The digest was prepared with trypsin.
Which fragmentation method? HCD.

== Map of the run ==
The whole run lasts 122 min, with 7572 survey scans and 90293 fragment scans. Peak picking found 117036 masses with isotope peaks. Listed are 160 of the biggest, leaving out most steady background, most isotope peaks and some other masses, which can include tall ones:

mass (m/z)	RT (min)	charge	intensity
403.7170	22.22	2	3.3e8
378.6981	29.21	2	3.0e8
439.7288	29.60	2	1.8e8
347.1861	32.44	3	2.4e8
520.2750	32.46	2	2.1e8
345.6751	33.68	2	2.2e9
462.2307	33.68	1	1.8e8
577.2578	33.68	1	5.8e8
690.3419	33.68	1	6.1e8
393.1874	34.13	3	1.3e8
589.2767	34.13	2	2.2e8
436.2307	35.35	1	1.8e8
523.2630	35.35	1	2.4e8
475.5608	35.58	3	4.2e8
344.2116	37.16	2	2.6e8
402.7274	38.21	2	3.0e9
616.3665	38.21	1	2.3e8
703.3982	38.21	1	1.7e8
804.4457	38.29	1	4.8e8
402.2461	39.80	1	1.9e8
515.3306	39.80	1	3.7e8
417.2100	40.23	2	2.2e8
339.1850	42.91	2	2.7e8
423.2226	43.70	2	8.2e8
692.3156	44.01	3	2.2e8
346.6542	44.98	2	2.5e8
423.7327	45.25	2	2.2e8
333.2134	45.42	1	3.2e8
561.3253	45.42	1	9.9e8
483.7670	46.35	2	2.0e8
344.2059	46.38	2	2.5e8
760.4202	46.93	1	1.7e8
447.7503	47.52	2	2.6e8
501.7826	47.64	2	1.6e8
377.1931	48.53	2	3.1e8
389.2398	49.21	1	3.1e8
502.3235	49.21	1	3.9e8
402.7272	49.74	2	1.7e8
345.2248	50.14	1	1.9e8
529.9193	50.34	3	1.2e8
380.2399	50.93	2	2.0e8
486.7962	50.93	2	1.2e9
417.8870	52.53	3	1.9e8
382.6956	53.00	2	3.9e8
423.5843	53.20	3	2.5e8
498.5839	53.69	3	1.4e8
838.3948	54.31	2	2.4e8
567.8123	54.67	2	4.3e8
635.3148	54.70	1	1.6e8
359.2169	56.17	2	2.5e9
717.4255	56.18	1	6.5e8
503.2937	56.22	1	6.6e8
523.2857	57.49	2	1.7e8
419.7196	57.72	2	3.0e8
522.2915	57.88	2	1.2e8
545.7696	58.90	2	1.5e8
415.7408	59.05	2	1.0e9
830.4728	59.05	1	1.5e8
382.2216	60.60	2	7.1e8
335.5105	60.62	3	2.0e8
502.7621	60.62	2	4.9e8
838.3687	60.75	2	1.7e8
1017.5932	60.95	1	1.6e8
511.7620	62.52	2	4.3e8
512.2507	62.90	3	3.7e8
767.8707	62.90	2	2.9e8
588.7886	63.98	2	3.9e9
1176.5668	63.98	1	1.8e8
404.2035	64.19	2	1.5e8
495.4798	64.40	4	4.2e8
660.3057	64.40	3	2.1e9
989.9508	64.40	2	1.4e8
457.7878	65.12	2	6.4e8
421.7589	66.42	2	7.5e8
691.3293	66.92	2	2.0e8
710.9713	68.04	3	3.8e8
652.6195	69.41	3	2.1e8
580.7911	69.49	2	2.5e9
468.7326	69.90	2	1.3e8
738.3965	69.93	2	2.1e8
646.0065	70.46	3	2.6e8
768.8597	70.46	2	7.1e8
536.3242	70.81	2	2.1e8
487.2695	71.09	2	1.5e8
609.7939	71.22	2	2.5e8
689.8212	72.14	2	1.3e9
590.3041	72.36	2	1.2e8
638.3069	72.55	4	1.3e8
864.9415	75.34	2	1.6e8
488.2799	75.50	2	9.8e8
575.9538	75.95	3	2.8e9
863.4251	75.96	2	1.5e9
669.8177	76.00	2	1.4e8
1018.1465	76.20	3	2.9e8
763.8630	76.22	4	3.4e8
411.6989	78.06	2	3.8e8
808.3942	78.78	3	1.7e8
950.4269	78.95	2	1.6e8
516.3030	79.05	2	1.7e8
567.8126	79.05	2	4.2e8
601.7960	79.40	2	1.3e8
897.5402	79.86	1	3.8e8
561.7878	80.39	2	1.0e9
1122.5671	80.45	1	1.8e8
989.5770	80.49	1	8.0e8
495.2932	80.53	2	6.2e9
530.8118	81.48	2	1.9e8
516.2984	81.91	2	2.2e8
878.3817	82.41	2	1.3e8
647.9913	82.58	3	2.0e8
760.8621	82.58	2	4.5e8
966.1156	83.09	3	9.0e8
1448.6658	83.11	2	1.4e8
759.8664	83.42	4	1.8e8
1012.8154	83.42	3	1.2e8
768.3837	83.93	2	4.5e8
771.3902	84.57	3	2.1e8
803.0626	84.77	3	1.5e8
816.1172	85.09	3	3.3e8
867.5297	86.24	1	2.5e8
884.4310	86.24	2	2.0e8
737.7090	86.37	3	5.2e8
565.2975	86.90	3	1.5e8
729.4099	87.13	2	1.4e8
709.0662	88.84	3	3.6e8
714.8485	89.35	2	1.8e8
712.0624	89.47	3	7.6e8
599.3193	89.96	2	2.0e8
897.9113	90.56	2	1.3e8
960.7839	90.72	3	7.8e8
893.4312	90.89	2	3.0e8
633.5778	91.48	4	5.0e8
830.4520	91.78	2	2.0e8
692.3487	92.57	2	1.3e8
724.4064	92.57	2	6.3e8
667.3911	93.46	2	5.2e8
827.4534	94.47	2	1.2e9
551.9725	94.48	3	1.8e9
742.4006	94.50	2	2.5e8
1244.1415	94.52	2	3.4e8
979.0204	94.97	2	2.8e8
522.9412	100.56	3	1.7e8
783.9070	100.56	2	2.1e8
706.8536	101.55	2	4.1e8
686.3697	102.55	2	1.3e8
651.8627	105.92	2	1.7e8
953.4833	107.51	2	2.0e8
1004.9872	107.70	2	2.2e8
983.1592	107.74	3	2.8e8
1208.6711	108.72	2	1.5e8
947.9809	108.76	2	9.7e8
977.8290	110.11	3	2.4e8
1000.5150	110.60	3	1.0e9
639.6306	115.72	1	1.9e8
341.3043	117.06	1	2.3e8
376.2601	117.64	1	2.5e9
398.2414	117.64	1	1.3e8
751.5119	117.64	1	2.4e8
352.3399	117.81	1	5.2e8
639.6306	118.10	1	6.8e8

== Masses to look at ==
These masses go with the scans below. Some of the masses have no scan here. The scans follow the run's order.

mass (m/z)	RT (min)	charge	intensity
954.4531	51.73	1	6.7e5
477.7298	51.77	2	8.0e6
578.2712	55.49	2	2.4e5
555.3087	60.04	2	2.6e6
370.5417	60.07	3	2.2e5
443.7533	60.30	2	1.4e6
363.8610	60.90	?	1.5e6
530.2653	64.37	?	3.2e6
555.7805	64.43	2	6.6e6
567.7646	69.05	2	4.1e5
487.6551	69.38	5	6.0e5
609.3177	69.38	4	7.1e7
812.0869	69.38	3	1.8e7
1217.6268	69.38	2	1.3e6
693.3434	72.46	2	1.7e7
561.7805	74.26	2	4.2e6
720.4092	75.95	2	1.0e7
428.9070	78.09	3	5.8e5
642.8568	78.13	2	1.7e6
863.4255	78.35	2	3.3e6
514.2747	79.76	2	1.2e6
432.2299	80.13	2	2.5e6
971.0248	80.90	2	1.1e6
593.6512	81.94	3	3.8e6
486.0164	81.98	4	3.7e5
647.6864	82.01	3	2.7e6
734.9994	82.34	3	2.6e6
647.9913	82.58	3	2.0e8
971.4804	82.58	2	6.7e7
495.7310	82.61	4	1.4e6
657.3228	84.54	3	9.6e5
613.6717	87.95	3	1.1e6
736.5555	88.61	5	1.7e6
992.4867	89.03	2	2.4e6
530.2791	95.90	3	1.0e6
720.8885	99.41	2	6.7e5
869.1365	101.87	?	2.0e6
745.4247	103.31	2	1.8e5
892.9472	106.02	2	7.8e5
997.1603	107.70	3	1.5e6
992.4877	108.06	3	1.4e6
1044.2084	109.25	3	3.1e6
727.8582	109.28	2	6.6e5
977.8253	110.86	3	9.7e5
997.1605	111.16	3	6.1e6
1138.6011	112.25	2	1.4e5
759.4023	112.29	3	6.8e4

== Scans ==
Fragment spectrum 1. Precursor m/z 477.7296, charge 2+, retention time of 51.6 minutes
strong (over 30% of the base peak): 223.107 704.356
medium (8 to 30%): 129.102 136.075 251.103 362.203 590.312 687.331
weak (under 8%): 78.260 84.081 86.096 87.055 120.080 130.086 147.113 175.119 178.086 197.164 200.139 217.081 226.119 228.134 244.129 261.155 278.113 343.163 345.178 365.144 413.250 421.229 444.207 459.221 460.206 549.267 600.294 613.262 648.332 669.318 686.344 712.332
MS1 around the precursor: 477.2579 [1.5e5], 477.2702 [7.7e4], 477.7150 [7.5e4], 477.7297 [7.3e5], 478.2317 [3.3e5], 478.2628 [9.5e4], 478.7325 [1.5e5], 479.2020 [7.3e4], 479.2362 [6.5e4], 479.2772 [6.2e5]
Call: SYNIDTNK, near certain
Ion assignments: y1 (147.113), y2 (261.155), y3 (362.203), y5 (590.312), y6 (704.356), b2 (251.103), b3 (365.144), y1-H2O (129.102), y1-NH3 (130.086), y2-NH3 (244.129), y3-NH3 (345.178), y4-H2O (459.221), y4-NH3 (460.206), y6-H2O (686.344), y6-NH3 (687.331), a2 (223.107), internal NI-CO (200.139), internal DT (217.081), internal NI (228.134), internal YN (278.113), internal NID (343.163), internal NIDT (444.207), imm(K-NH3) (84.081), imm(L/I) (86.096), imm(N) (87.055), imm(Y) (136.075)

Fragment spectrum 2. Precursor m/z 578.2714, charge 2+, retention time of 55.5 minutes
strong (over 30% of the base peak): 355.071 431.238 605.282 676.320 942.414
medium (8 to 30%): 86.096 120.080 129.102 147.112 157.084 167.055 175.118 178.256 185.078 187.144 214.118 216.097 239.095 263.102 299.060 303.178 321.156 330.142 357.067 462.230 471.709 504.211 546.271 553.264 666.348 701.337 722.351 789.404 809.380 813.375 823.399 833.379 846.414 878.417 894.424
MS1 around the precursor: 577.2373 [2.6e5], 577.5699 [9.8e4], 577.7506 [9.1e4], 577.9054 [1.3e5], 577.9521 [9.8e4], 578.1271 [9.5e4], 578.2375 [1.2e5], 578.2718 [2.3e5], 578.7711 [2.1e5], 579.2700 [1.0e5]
Call: VNEM[Oxidation]IYNEK, near certain
Ion assignments: y1 (147.112), y4 (553.264), y5 (666.348), y6 (813.375), y7 (942.414), y7 2+ (471.709), b2 (214.118), y1-H2O (129.102), y7-CH4SO (878.417), p-CH4SO 2+ (546.271), internal NEM[Oxidation]I (504.211), imm(L/I) (86.096)

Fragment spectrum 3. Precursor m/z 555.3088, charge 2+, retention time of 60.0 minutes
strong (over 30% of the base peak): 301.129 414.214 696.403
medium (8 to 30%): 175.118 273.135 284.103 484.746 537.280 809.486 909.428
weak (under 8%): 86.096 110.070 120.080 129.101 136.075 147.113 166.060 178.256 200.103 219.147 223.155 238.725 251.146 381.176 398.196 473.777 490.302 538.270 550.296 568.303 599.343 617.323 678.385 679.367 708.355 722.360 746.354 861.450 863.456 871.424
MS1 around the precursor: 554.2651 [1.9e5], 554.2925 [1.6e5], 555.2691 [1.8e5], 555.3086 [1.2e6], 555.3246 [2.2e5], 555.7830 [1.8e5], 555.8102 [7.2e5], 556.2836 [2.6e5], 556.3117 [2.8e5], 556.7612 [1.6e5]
Call: YHIPPNLQK, near certain
Ion assignments: y1 (147.113), y6 (696.403), y7 (809.486), y8 2+ (473.777), b2 (301.129), b3 (414.214), b6 (722.360), y1-H2O (129.101), a2 (273.135), internal PPNLQ (550.296), imm(L/I) (86.096), imm(H) (110.070), imm(Y) (136.075)

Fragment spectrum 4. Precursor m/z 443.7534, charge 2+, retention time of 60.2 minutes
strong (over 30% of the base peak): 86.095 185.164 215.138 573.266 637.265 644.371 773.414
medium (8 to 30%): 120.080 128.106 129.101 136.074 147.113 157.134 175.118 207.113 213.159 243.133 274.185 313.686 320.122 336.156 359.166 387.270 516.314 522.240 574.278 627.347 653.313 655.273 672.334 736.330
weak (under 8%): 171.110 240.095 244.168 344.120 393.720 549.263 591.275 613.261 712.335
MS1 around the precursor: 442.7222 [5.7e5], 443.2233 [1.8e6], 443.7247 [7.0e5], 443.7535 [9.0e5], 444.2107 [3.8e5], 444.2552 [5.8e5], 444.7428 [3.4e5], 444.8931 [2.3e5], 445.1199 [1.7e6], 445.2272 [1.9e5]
Call: LEQELVR, near certain
Ion assignments: y1 (175.118), y2 (274.185), y3 (387.270), y4 (516.314), y5 (644.371), y6 (773.414), b2 (243.133), y5-NH3 (627.347), y5-H2O 2+ (313.686), a2 (215.138), internal LV-CO (185.164), internal LV (213.159), imm(L/I) (86.095)

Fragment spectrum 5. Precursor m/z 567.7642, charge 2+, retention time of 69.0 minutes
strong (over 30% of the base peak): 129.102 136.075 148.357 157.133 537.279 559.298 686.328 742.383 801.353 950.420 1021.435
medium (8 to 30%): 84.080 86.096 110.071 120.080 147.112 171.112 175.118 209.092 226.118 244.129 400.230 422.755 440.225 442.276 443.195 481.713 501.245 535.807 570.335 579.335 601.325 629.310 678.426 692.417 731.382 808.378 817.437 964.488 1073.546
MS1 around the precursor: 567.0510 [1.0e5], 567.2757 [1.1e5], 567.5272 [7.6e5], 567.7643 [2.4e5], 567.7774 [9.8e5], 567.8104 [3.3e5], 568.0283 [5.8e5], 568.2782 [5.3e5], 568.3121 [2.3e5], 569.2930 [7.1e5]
Call: LGYDGQYYR, near certain
Ion assignments: y1 (175.118), y3 (501.245), y4 (629.310), y5 (686.328), y6 (801.353), y8 (1021.435), b2 (171.112), imm(L/I) (86.096), imm(Y) (136.075)

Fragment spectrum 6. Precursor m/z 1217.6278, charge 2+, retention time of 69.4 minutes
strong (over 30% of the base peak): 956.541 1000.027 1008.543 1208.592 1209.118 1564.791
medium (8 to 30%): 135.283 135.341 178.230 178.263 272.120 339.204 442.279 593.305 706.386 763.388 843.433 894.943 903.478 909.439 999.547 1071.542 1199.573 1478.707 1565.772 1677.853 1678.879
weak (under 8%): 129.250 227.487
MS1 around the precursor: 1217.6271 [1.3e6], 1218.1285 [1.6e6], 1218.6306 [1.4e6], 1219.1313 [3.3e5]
Call: STTEPIQLNNKHDLHLRPGTY, near certain
Ion assignments: y5 (593.305), y6 (706.386), y7 (843.433), y8 (956.541), y9 (1071.542), y13 (1564.791), y14 (1677.853), y15 2+ (903.478), y17 2+ (1008.543), b13 (1478.707), b17 2+ (999.547), y15-NH3 2+ (894.943), y17-NH3 2+ (1000.027), b3-H2O (272.120), p-NH3 2+ (1209.118), internal PIQ (339.204)

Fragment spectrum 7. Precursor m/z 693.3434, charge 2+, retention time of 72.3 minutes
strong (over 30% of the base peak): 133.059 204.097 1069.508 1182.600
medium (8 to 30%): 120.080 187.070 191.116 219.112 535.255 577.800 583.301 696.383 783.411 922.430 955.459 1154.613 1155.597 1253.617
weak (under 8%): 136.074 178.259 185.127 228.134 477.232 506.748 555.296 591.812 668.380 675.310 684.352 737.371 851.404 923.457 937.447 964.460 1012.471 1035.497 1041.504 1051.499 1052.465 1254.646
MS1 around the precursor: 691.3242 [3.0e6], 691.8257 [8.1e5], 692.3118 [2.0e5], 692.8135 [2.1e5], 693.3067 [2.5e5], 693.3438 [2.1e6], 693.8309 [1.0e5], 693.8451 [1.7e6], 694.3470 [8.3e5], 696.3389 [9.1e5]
Call: FAVQHISGDGGLAN, near certain
Ion assignments: y1 (133.059), y2 (204.097), b2 (219.112), b5 (583.301), b6 (696.383), b7 (783.411), b9 (955.459), b10 (1012.471), b10 2+ (506.748), b11 (1069.508), b11 2+ (535.255), b12 (1182.600), b13 (1253.617), y2-NH3 (187.070), y10-H2O (922.430), b9-H2O (937.447), b11-H2O (1051.499), b11-NH3 (1052.465), a2 (191.116), a11 (1041.504), internal LA (185.127), internal VQ (228.134), imm(F) (120.080)

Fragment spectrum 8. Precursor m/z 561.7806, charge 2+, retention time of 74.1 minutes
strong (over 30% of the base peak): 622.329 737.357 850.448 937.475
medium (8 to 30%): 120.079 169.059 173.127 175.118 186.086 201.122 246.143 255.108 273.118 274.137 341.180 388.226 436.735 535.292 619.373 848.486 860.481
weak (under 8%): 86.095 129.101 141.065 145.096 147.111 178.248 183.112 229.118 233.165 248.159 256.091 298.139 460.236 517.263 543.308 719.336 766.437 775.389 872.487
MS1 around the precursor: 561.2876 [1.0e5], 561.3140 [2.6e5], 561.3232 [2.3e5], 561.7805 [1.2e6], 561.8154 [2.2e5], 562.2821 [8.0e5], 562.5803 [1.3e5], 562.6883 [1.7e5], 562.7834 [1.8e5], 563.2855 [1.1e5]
Call: ANSLDSFNVR, near certain
Ion assignments: y1 (175.118), y3 (388.226), y4 (535.292), y5 (622.329), y6 (737.357), y7 (850.448), y8 (937.475), b2 (186.086), b3 (273.118), y6-H2O (719.336), y8-H2O 2+ (460.236), y9-H2O 2+ (517.263), b2-NH3 (169.059), b3-H2O (255.108), b3-NH3 (256.091), internal SL-CO (173.127), internal SL-H2O (183.112), internal SL (201.122), internal LD (229.118), imm(L/I) (86.095), imm(F) (120.079)

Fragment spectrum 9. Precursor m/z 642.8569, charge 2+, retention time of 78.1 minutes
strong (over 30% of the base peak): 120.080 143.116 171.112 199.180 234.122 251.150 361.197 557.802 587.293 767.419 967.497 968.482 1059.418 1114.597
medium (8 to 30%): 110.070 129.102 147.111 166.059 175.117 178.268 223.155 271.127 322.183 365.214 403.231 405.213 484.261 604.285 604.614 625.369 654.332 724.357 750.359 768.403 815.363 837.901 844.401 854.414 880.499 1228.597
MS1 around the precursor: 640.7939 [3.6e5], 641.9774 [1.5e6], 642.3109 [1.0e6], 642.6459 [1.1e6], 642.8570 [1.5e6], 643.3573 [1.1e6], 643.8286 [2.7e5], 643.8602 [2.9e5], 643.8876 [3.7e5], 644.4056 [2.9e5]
Call: AVFSLLNHAANK, near certain
Ion assignments: y1 (147.111), y4 (403.231), y6 (654.332), y7 (767.419), y8 (880.499), y9 2+ (484.261), y10 (1114.597), y10 2+ (557.802), b2 (171.112), b4 (405.213), y1-H2O (129.102), a2 (143.116), imm(H) (110.070), imm(F) (120.080)

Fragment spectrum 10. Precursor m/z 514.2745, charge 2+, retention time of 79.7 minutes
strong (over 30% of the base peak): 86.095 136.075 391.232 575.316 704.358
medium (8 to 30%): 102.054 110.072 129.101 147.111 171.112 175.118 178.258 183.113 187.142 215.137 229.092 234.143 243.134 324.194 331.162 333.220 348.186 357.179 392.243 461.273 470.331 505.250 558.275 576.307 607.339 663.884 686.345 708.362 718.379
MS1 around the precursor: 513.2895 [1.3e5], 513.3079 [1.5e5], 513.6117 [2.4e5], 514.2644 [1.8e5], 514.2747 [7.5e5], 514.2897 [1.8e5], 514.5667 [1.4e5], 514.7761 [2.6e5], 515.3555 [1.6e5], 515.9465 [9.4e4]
Call: [Gln->pyro-Glu]-QVLENLNSK, near certain
Ion assignments: y1 (147.111), y2 (234.143), y3 (348.186), y4 (461.273), y5 (575.316), y6 (704.358), b3 (324.194), y1-H2O (129.101), y3-NH3 (331.162), y6-H2O (686.345), a2 (183.113), internal LE-CO (215.137), internal LE (243.134), internal LEN (357.179), imm(L/I) (86.095), imm(E) (102.054)

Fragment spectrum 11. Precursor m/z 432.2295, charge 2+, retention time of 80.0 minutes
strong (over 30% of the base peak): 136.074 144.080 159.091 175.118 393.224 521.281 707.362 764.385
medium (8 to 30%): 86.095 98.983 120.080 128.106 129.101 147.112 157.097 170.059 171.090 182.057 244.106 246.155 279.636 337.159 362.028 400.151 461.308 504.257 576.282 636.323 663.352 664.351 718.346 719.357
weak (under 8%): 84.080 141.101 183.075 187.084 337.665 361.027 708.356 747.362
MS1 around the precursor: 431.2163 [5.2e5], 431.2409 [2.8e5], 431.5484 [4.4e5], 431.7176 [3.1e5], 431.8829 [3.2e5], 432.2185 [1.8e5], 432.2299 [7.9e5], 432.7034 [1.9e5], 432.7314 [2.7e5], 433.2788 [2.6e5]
Call: VGWQFAR, near certain
Ion assignments: y1 (175.118), y2 (246.155), y3 (393.224), y4 (521.281), y5 (707.362), y6 (764.385), b2 (157.097), y4-NH3 (504.257), y6-NH3 (747.362), a2 (129.101), internal GW (244.106), imm(F) (120.080), imm(W) (159.091)

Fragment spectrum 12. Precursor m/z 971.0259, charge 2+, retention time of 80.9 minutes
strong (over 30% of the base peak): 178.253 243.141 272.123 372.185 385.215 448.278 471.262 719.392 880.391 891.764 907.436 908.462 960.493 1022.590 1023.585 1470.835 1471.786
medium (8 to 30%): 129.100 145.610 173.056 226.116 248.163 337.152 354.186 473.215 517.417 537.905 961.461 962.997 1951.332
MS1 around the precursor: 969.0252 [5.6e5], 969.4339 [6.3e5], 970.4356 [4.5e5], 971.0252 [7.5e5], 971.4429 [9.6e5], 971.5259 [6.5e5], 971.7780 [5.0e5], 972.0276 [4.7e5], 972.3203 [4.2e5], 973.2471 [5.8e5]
Call: NKEVN[Deamidated]GYIPNHLISLTK, toss-up / NKEVNGYIPN[Deamidated]HLISLTK, long shot
Ion assignments (top candidate): y2 (248.163), y4 (448.278), y9 (1022.590), b2 (243.141), b3 (372.185), b4 (471.262), y1-H2O (129.100), b2-NH3 (226.116), internal VN[Deamidated]G (272.123)

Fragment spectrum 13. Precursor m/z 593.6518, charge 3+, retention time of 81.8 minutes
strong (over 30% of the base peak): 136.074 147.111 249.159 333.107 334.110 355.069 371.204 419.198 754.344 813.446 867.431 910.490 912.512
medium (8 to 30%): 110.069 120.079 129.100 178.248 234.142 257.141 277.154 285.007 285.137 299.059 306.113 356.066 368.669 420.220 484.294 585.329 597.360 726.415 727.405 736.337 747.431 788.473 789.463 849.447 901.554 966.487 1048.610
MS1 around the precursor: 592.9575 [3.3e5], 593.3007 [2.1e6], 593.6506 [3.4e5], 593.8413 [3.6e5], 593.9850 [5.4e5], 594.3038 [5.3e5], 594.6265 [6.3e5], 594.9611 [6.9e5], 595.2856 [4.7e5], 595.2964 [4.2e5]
Call: HGINTSSGIVSELIHSK, near certain
Ion assignments: y1 (147.111), y2 (234.142), y3 (371.204), y4 (484.294), y6 (726.415), y7 (813.446), y8 (912.512), y11 2+ (585.329), b8 (754.344), b9 (867.431), b10 (966.487), y1-H2O (129.100), b8-H2O (736.337), b8-H2O 2+ (368.669), imm(H) (110.069)

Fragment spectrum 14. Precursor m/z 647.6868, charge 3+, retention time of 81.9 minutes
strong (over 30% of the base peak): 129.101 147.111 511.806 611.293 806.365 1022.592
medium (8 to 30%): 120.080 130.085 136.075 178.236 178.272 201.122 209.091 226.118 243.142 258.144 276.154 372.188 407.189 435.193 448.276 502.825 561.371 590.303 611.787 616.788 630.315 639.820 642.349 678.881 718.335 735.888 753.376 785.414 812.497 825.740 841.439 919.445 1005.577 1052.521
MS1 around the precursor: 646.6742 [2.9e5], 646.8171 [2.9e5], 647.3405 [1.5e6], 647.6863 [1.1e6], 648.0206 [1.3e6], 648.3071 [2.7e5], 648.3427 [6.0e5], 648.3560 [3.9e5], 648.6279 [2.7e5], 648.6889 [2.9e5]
Call: NKEVN[Deamidated]GYIPNHLISLTK, very likely
Ion assignments: y1 (147.111), y4 (448.276), y5 (561.371), y9 (1022.592), y9 2+ (511.806), y13 2+ (735.888), b2 (243.142), b3 (372.188), b7 (806.365), b8 (919.445), y1-H2O (129.101), y1-NH3 (130.085), y9-NH3 (1005.577), y15-NH3 2+ (841.439), b2-NH3 (226.118), internal IS (201.122), internal KE (258.144), imm(Y) (136.075)

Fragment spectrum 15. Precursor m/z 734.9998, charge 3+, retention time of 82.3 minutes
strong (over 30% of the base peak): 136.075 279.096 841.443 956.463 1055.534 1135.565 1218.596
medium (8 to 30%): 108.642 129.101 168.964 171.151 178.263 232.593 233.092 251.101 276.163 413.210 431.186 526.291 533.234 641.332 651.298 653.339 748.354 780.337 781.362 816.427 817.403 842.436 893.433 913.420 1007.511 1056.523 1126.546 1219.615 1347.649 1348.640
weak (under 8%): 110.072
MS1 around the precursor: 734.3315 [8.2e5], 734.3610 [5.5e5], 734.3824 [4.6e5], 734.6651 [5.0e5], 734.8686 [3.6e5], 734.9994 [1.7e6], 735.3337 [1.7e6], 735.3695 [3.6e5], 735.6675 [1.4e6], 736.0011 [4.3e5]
Call: YDVSNNYEYVDSIDLHEK, near certain
Ion assignments: y3 (413.210), y4 (526.291), y5 (641.332), y7 (841.443), y8 (956.463), y9 (1055.534), y10 (1218.596), y11 (1347.649), y15 2+ (913.420), b2 (279.096), y1-H2O (129.101), a2 (251.101), imm(H) (110.072), imm(Y) (136.075)

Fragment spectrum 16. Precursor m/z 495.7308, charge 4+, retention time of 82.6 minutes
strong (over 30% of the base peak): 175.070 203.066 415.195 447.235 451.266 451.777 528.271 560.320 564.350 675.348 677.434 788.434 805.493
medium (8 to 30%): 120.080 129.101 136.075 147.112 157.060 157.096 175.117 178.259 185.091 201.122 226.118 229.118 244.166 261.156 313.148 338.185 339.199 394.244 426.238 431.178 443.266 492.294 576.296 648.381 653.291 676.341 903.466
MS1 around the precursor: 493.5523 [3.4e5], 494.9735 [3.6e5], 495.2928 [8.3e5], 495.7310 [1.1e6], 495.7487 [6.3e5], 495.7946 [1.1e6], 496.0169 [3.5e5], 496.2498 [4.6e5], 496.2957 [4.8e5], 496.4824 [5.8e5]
Call: REEIFGLDTYAAGSTSPK + a calcium ion in place of two protons (+37.947 Da) (site open), toss-up
Ion assignments: y1 (147.112), y2 (244.166), y6 (576.296), y13 2+ (653.291), b3 (415.195), b4 (528.271), b5 (675.348), y1-H2O (129.101), y3-H2O 2+ (157.096), imm(F) (120.080), imm(Y) (136.075)

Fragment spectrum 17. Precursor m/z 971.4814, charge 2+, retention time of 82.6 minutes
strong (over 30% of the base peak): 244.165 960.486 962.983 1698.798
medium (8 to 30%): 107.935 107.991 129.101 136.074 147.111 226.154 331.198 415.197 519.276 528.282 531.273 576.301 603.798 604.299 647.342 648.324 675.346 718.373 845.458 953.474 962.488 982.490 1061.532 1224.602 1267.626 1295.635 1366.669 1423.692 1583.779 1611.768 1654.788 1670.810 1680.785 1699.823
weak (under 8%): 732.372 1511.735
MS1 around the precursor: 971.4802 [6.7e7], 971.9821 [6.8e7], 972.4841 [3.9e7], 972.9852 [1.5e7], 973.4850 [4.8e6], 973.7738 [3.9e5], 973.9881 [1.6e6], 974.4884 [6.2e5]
Call: REEIFGLDTYAAGSTSPK, near certain
Ion assignments: y1 (147.111), y2 (244.165), y3 (331.198), y5 (519.276), y6 (576.301), y7 (647.342), y8 (718.373), y10 (982.490), y13 (1267.626), b3 (415.197), b4 (528.282), b5 (675.346), b6 (732.372), b7 (845.458), b8 (960.486), b9 (1061.532), b9 2+ (531.273), b10 (1224.602), b11 (1295.635), b11 2+ (648.324), b12 (1366.669), b13 (1423.692), b15 (1611.768), b16 (1698.798), y2-H2O (226.154), b10-H2O 2+ (603.798), b10-NH3 2+ (604.299), b16-H2O (1680.785), a15 (1583.779), a16 (1670.810), p-H2O 2+ (962.488), p-NH3 2+ (962.983), imm(Y) (136.074)

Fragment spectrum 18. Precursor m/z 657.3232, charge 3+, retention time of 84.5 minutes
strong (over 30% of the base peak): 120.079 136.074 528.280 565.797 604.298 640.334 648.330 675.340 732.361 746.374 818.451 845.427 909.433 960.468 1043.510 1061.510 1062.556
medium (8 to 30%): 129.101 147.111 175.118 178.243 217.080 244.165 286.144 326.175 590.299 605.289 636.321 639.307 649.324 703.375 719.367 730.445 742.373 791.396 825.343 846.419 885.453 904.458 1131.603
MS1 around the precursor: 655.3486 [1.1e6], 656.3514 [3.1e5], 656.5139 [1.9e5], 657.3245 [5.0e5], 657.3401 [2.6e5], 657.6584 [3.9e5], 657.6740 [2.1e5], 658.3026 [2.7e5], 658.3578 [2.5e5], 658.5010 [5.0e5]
Call: REEIFGLDTYAAGS[Formyl]TSPK, long shot / REEIFGLDTYAAGSTS[Formyl]PK, long shot / REEIFGLDTYAAGST[Formyl]SPK, long shot
Localization is not certain.
Ion assignments (top candidate): y1 (147.111), y2 (244.165), y6 (604.298), y8 (746.374), y9 (909.433), y17 3+ (605.289), b4 (528.280), b5 (675.340), b6 (732.361), b8 (960.468), b9 (1061.510), b11 2+ (648.330), y1-H2O (129.101), b9-H2O (1043.510), b11-H2O 2+ (639.307), internal DT (217.080), imm(F) (120.079), imm(Y) (136.074)

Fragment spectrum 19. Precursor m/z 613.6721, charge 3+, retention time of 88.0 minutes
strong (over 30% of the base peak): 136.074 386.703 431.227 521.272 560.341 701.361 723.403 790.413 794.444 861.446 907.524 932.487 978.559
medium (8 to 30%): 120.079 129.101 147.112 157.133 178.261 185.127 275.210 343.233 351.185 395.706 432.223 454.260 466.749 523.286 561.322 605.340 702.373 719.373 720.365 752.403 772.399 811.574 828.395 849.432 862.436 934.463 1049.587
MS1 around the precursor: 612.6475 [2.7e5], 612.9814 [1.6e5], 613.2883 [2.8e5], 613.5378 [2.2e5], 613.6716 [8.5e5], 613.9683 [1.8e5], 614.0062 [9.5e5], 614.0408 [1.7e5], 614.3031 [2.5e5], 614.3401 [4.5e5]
Call: YAVVITFLAASVYFFK, toss-up
Ion assignments: y1 (147.112), y6 (790.413), y6 2+ (395.706), y7 (861.446), y7 2+ (431.227), y8 (932.487), y8 2+ (466.749), y9 2+ (523.286), b7 (794.444), b8 (907.524), b9 (978.559), b10 (1049.587), y1-H2O (129.101), y6-H2O (772.399), y6-H2O 2+ (386.703), internal LA-CO (157.133), internal LA (185.127), imm(F) (120.079), imm(Y) (136.074)

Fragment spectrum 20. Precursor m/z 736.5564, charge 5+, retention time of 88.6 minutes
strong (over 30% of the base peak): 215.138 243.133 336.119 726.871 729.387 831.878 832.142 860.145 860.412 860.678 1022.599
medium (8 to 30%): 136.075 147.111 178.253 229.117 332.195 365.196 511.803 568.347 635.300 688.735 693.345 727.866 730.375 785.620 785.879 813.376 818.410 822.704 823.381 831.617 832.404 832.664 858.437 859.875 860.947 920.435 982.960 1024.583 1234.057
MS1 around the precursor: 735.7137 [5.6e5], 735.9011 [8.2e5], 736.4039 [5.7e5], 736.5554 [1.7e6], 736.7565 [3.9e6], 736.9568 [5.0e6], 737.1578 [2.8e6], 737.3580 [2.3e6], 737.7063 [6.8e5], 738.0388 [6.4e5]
Call: LELGQGQYHSIEHYALHDNIMEEIEGPKDANK, toss-up
Ion assignments: y1 (147.111), y3 (332.195), y7 (729.387), y7 2+ (365.196), y8 (858.437), y16 2+ (920.435), b2 (243.133), b22 3+ (860.412), y14-NH3 2+ (785.879), a2 (215.138), imm(Y) (136.075)

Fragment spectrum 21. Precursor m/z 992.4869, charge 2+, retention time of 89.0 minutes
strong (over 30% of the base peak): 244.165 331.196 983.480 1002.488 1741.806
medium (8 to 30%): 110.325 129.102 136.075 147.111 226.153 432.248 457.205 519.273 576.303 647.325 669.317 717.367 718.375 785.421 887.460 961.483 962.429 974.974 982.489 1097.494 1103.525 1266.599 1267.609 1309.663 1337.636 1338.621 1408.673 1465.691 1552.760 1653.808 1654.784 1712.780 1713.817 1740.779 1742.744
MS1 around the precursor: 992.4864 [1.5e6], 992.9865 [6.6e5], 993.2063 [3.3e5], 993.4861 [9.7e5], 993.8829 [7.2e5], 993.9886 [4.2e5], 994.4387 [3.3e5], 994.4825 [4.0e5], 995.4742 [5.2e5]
Relative to scan 17, this peptide measures about 42.01 Da heavier. Shared peaks include scan 17's y1, y2, y3, y5, y6, y8, y10 and y13. Shifted by that mass: that scan's b3 to 457.205, b5 to 717.367, b7 to 887.460, b8 to 1002.488, b9 to 1103.525.
Call: [Acetyl]-REEIFGLDTYAAGSTSPK, likely
Ion assignments: y1 (147.111), y2 (244.165), y3 (331.196), y4 (432.248), y5 (519.273), y6 (576.303), y7 (647.325), y8 (718.375), y10 (982.489), y11 (1097.494), y13 (1267.609), b3 (457.205), b5 (717.367), b7 (887.460), b8 (1002.488), b9 (1103.525), b10 (1266.599), b11 (1337.636), b11 2+ (669.317), b12 (1408.673), b13 (1465.691), b15 (1653.808), b16 (1740.779), y1-H2O (129.102), y2-H2O (226.153), p-H2O 2+ (983.480), imm(Y) (136.075)

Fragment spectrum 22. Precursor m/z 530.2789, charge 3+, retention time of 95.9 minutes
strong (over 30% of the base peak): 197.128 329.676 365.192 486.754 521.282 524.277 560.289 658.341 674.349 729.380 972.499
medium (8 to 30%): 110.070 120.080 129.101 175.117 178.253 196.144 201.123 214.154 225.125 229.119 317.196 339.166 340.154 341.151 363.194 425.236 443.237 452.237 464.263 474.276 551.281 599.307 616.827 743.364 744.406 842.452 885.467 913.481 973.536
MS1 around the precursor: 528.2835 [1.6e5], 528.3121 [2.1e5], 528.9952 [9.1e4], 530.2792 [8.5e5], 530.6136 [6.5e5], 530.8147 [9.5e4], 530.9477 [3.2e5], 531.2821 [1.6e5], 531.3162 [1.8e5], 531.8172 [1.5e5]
Call: QLDLFSGVAHGFAAR, near certain
Ion assignments: y1 (175.117), y3 (317.196), y4 (464.263), y5 (521.282), y6 (658.341), y6 2+ (329.676), y7 (729.380), y7 2+ (365.192), y9 (885.467), y9 2+ (443.237), y10 (972.499), y10 2+ (486.754), y11 2+ (560.289), y12 2+ (616.827), y13 2+ (674.349), y11-H2O 2+ (551.281), b2-NH3 (225.125), b3-H2O (339.166), b3-NH3 (340.154), b7-H2O (743.364), b8-H2O (842.452), b9-H2O (913.481), a2 (214.154), p-H2O 3+ (524.277), internal LD-CO (201.123), internal LD (229.119), imm(H) (110.070), imm(F) (120.080)

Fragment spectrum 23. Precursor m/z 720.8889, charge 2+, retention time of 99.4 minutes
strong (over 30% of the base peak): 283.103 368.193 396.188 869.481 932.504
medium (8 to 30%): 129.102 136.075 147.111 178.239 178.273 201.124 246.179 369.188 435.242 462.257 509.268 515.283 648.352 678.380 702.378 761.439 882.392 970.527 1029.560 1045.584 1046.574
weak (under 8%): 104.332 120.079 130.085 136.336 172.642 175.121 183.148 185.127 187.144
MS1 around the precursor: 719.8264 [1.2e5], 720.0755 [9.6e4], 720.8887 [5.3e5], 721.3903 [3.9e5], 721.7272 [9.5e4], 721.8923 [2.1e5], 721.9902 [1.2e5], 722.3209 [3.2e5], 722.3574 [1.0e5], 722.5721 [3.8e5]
Call: [Gln->pyro-Glu]-QGNLLGNISVTDVK, likely / [Gln->pyro-Glu]-QGNLIGNISVTDVK, long shot
These differ only by I and L, which have the same mass.
Ion assignments (top candidate): y1 (147.111), y2 (246.179), y4 (462.257), y6 (648.352), y7 (761.439), y9 (932.504), y10 (1045.584), b3 (283.103), b4 (396.188), b5 (509.268), y1-H2O (129.102), y1-NH3 (130.085), a4 (368.193), internal IS (201.124)

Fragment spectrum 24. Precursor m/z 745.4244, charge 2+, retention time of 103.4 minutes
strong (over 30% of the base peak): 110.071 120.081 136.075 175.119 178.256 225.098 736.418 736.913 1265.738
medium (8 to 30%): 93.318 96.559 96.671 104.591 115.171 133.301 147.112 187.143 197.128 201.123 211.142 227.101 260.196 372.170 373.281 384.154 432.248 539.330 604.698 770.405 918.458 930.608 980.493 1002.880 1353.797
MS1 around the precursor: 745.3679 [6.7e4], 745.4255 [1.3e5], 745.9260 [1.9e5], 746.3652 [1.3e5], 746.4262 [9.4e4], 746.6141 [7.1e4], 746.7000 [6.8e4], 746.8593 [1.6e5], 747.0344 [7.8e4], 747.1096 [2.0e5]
Call: HSFTSPIFISLLK, near certain
Ion assignments: y1 (147.112), y2 (260.196), y3 (373.281), y8 (930.608), y11 (1265.738), b2 (225.098), b3 (372.170), p-H2O 2+ (736.418), p-NH3 2+ (736.913), internal IS (201.123), internal PI (211.142), imm(H) (110.071), imm(F) (120.081)

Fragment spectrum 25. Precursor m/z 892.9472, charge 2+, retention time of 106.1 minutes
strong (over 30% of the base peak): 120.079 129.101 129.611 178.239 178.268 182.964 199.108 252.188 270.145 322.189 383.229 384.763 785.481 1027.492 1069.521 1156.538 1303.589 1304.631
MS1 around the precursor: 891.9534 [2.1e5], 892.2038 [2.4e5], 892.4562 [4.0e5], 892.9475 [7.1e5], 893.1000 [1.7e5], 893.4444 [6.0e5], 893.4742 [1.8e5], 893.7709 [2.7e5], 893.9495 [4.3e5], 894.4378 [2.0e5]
Call: TPALVFEYVDNVDFR, near certain
Ion assignments: y2 (322.189), y8 (1027.492), y9 (1156.538), y10 (1303.589), b2 (199.108), b3 (270.145), b4 (383.229), imm(F) (120.079)

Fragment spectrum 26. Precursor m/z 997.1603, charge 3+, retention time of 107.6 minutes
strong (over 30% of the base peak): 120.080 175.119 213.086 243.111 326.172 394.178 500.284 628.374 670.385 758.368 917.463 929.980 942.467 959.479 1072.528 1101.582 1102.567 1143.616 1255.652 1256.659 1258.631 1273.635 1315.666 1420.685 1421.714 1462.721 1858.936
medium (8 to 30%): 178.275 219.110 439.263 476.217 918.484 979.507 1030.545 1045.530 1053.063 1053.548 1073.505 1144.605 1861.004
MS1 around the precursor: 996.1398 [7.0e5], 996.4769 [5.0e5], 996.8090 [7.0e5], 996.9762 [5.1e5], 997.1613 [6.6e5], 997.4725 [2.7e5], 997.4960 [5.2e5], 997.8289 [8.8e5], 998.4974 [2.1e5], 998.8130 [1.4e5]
Call: none found

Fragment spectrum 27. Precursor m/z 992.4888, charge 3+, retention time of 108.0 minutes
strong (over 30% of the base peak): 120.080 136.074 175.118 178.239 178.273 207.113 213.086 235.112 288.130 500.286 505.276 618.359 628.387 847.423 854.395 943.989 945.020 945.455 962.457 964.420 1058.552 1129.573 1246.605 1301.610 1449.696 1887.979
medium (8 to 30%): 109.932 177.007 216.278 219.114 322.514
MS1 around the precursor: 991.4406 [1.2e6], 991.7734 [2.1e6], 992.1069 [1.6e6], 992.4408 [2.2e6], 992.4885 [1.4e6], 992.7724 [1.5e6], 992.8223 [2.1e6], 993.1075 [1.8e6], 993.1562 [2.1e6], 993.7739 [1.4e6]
Call: FASAGYM[Oxidation]VFVPDILFGDAIS[Formyl]SDKPIDR, long shot / FASAGYM[Oxidation]VFVPDILFGDAISS[Formyl]DKPIDR, long shot
Localization is not certain.
Ion assignments (top candidate): y1 (175.118), y4 (500.286), y5 (628.387), y8 (945.455), y9 (1058.552), y10 (1129.573), y17 2+ (943.989), b2 (219.114), b12 (1301.610), b3-H2O (288.130), internal PD (213.086), imm(F) (120.080), imm(Y) (136.074)

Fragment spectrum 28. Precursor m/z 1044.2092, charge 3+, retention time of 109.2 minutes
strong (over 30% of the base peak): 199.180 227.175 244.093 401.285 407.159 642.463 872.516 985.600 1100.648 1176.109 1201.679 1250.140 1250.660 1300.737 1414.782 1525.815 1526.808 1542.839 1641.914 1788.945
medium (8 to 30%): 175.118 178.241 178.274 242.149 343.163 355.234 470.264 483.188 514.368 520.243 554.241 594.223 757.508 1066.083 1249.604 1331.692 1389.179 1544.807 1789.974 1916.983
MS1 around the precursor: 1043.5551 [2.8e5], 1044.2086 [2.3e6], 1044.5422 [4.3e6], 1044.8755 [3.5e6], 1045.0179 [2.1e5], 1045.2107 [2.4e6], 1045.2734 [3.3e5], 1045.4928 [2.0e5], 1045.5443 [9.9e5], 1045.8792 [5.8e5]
Call: IIQDYFGYDVQFVQNVTDIDDKIILR, near certain
Ion assignments: y1 (175.118), y3 (401.285), y4 (514.368), y5 (642.463), y7 (872.516), y8 (985.600), y10 (1201.679), y11 (1300.737), y12 (1414.782), y13 (1542.839), y14 (1641.914), y18 2+ (1066.083), y20 2+ (1176.109), b2 (227.175), b3 (355.234), b4 (470.264), y13-NH3 (1525.815), a2 (199.180), internal IQ (242.149), internal QD (244.093), internal DVQ (343.163), internal DYFG (483.188), y13-NH3 13C (1526.808)

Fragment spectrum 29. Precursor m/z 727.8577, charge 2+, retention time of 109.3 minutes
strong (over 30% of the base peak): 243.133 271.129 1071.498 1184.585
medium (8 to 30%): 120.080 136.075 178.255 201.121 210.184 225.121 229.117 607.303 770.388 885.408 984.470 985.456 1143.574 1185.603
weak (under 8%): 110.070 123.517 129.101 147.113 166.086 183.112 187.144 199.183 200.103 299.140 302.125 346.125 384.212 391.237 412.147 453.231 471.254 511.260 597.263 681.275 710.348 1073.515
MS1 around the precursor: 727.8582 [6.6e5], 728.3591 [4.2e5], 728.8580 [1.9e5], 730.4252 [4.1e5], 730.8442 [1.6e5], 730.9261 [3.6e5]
Call: [Acetyl]-DILSVDYTDIMK, likely
Ion assignments: y1 (147.113), y3 (391.237), y7 (885.408), y8 (984.470), y9 (1071.498), y10 (1184.585), b2 (271.129), b3 (384.212), y1-H2O (129.101), b4-H2O (453.231), a2 (243.133), internal LS-H2O (183.112), internal LS (201.121), internal DI (229.117), imm(Y) (136.075)

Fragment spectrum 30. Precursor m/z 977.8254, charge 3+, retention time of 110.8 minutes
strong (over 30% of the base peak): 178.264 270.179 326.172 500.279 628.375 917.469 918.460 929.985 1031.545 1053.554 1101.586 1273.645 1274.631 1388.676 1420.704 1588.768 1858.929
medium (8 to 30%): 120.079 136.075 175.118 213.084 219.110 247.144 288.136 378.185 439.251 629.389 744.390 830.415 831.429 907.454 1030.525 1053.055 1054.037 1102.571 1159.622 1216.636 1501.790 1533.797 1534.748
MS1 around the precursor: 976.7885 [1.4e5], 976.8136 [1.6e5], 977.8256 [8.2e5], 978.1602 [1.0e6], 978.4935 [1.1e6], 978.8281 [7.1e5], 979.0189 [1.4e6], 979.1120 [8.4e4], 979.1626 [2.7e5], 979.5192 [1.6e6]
Call: FASAGYMVFVPDILFGDAISSDKPIDR, near certain
Ion assignments: y1 (175.118), y4 (500.279), y5 (628.375), y8 (917.469), y10 (1101.586), y11 (1216.636), y12 (1273.645), y13 (1420.704), y14 (1533.797), y17 (1858.929), y17 2+ (929.985), y19 2+ (1053.055), y20 2+ (1102.571), b2 (219.110), b3-H2O (288.136), internal PD (213.084), internal VF (247.144), internal PDI (326.172), internal MVF (378.185), internal PDIL (439.251), imm(F) (120.079), imm(Y) (136.075), y19 2+ 13C (1053.554)

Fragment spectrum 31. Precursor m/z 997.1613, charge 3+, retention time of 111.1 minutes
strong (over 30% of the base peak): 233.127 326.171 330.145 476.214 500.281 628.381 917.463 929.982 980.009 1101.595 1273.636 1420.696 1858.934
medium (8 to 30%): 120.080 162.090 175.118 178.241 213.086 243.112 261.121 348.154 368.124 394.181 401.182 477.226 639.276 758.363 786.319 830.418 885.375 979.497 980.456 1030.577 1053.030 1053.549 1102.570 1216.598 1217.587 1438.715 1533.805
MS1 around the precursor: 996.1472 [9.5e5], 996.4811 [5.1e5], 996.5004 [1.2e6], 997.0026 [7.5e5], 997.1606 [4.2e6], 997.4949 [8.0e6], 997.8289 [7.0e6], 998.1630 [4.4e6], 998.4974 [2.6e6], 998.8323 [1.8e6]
Relative to scan 30, the neutral mass is about 58.01 Da heavier. Recurring here: scan 30's y8, y10, y12, y13, y14, y17, y17 2+ and y20 2+.
Call: [Acetyl]-FASAGYM[Oxidation]VFVPDILFGDAISSDKPIDR, very likely
Ion assignments: y1 (175.118), y4 (500.281), y5 (628.381), y8 (917.463), y10 (1101.595), y11 (1216.598), y12 (1273.636), y13 (1420.696), y14 (1533.805), y17 (1858.934), y17 2+ (929.982), y18 2+ (979.497), y19 2+ (1053.030), y20 2+ (1102.570), b2 (261.121), b3 (348.154), b5 (476.214), b6 (639.276), b7 (786.319), b8 (885.375), b2-H2O (243.112), b3-H2O (330.145), b4-H2O (401.182), a1 (162.090), a2 (233.127), internal PD (213.086), internal PDI (326.171), internal GYM[Oxidation] (368.124), internal M[Oxidation]VF (394.181), imm(F) (120.080)

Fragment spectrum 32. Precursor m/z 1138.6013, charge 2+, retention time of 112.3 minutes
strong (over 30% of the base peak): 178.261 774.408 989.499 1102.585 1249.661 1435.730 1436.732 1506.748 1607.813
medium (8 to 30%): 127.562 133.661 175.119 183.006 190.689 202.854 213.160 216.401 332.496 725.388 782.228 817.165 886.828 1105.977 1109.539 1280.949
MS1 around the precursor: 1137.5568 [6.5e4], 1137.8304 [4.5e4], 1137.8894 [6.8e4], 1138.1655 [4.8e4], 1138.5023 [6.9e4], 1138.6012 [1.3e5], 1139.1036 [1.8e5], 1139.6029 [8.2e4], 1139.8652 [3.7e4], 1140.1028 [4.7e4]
Call: VLLDDLTAWFISQGSENVIR, very likely
Ion assignments: y1 (175.119), y7 (774.408), y9 (989.499), y10 (1102.585), y11 (1249.661), y12 (1435.730), y14 (1607.813), b2 (213.160), y12 13C (1436.732)

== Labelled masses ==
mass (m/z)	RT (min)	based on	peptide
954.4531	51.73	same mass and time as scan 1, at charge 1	SYNIDTNK
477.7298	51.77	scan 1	SYNIDTNK
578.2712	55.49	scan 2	VNEM[Oxidation]IYNEK
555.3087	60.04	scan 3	YHIPPNLQK
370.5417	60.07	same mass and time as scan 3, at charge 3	YHIPPNLQK
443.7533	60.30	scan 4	LEQELVR
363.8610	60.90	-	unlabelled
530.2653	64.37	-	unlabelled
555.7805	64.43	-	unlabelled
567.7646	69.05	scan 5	LGYDGQYYR
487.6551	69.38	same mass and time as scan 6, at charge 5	STTEPIQLNNKHDLHLRPGTY
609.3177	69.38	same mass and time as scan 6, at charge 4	STTEPIQLNNKHDLHLRPGTY
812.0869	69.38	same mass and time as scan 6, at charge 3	STTEPIQLNNKHDLHLRPGTY
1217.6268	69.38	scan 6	STTEPIQLNNKHDLHLRPGTY
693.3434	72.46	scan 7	FAVQHISGDGGLAN
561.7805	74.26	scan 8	ANSLDSFNVR
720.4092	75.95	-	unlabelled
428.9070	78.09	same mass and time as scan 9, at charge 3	AVFSLLNHAANK
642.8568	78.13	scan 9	AVFSLLNHAANK
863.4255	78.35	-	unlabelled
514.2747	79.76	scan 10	[Gln->pyro-Glu]-QVLENLNSK
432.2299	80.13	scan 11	VGWQFAR
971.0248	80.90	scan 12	NKEVN[Deamidated]GYIPNHLISLTK (only a guess)
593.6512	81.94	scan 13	HGINTSSGIVSELIHSK
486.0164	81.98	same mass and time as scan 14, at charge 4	NKEVN[Deamidated]GYIPNHLISLTK
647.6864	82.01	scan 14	NKEVN[Deamidated]GYIPNHLISLTK
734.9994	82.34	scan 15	YDVSNNYEYVDSIDLHEK
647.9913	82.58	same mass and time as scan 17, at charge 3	REEIFGLDTYAAGSTSPK
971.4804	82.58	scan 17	REEIFGLDTYAAGSTSPK
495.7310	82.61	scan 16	REEIFGLDTYAAGSTSPK with a calcium ion in place of two protons (+37.947 Da); the site is not settled (only a guess)
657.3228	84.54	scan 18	REEIFGLDTYAAGS[Formyl]TSPK (site uncertain)
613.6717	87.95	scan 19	YAVVITFLAASVYFFK (uncertain)
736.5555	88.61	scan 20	LELGQGQYHSIEHYALHDNIMEEIEGPKDANK (uncertain)
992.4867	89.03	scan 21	[Acetyl]-REEIFGLDTYAAGSTSPK (uncertain)
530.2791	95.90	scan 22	QLDLFSGVAHGFAAR
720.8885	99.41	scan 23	[Gln->pyro-Glu]-QGNLLGNISVTDVK (I or L uncertain)
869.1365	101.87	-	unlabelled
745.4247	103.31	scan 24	HSFTSPIFISLLK
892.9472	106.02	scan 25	TPALVFEYVDNVDFR
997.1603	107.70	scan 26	unlabelled
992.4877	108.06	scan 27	FASAGYM[Oxidation]VFVPDILFGDAIS[Formyl]SDKPIDR (only a guess)
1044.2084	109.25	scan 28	IIQDYFGYDVQFVQNVTDIDDKIILR
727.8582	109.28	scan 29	[Acetyl]-DILSVDYTDIMK (uncertain)
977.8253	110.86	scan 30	FASAGYMVFVPDILFGDAISSDKPIDR
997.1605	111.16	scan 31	[Acetyl]-FASAGYM[Oxidation]VFVPDILFGDAISSDKPIDR
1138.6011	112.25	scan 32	VLLDDLTAWFISQGSENVIR
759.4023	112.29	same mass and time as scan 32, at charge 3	VLLDDLTAWFISQGSENVIR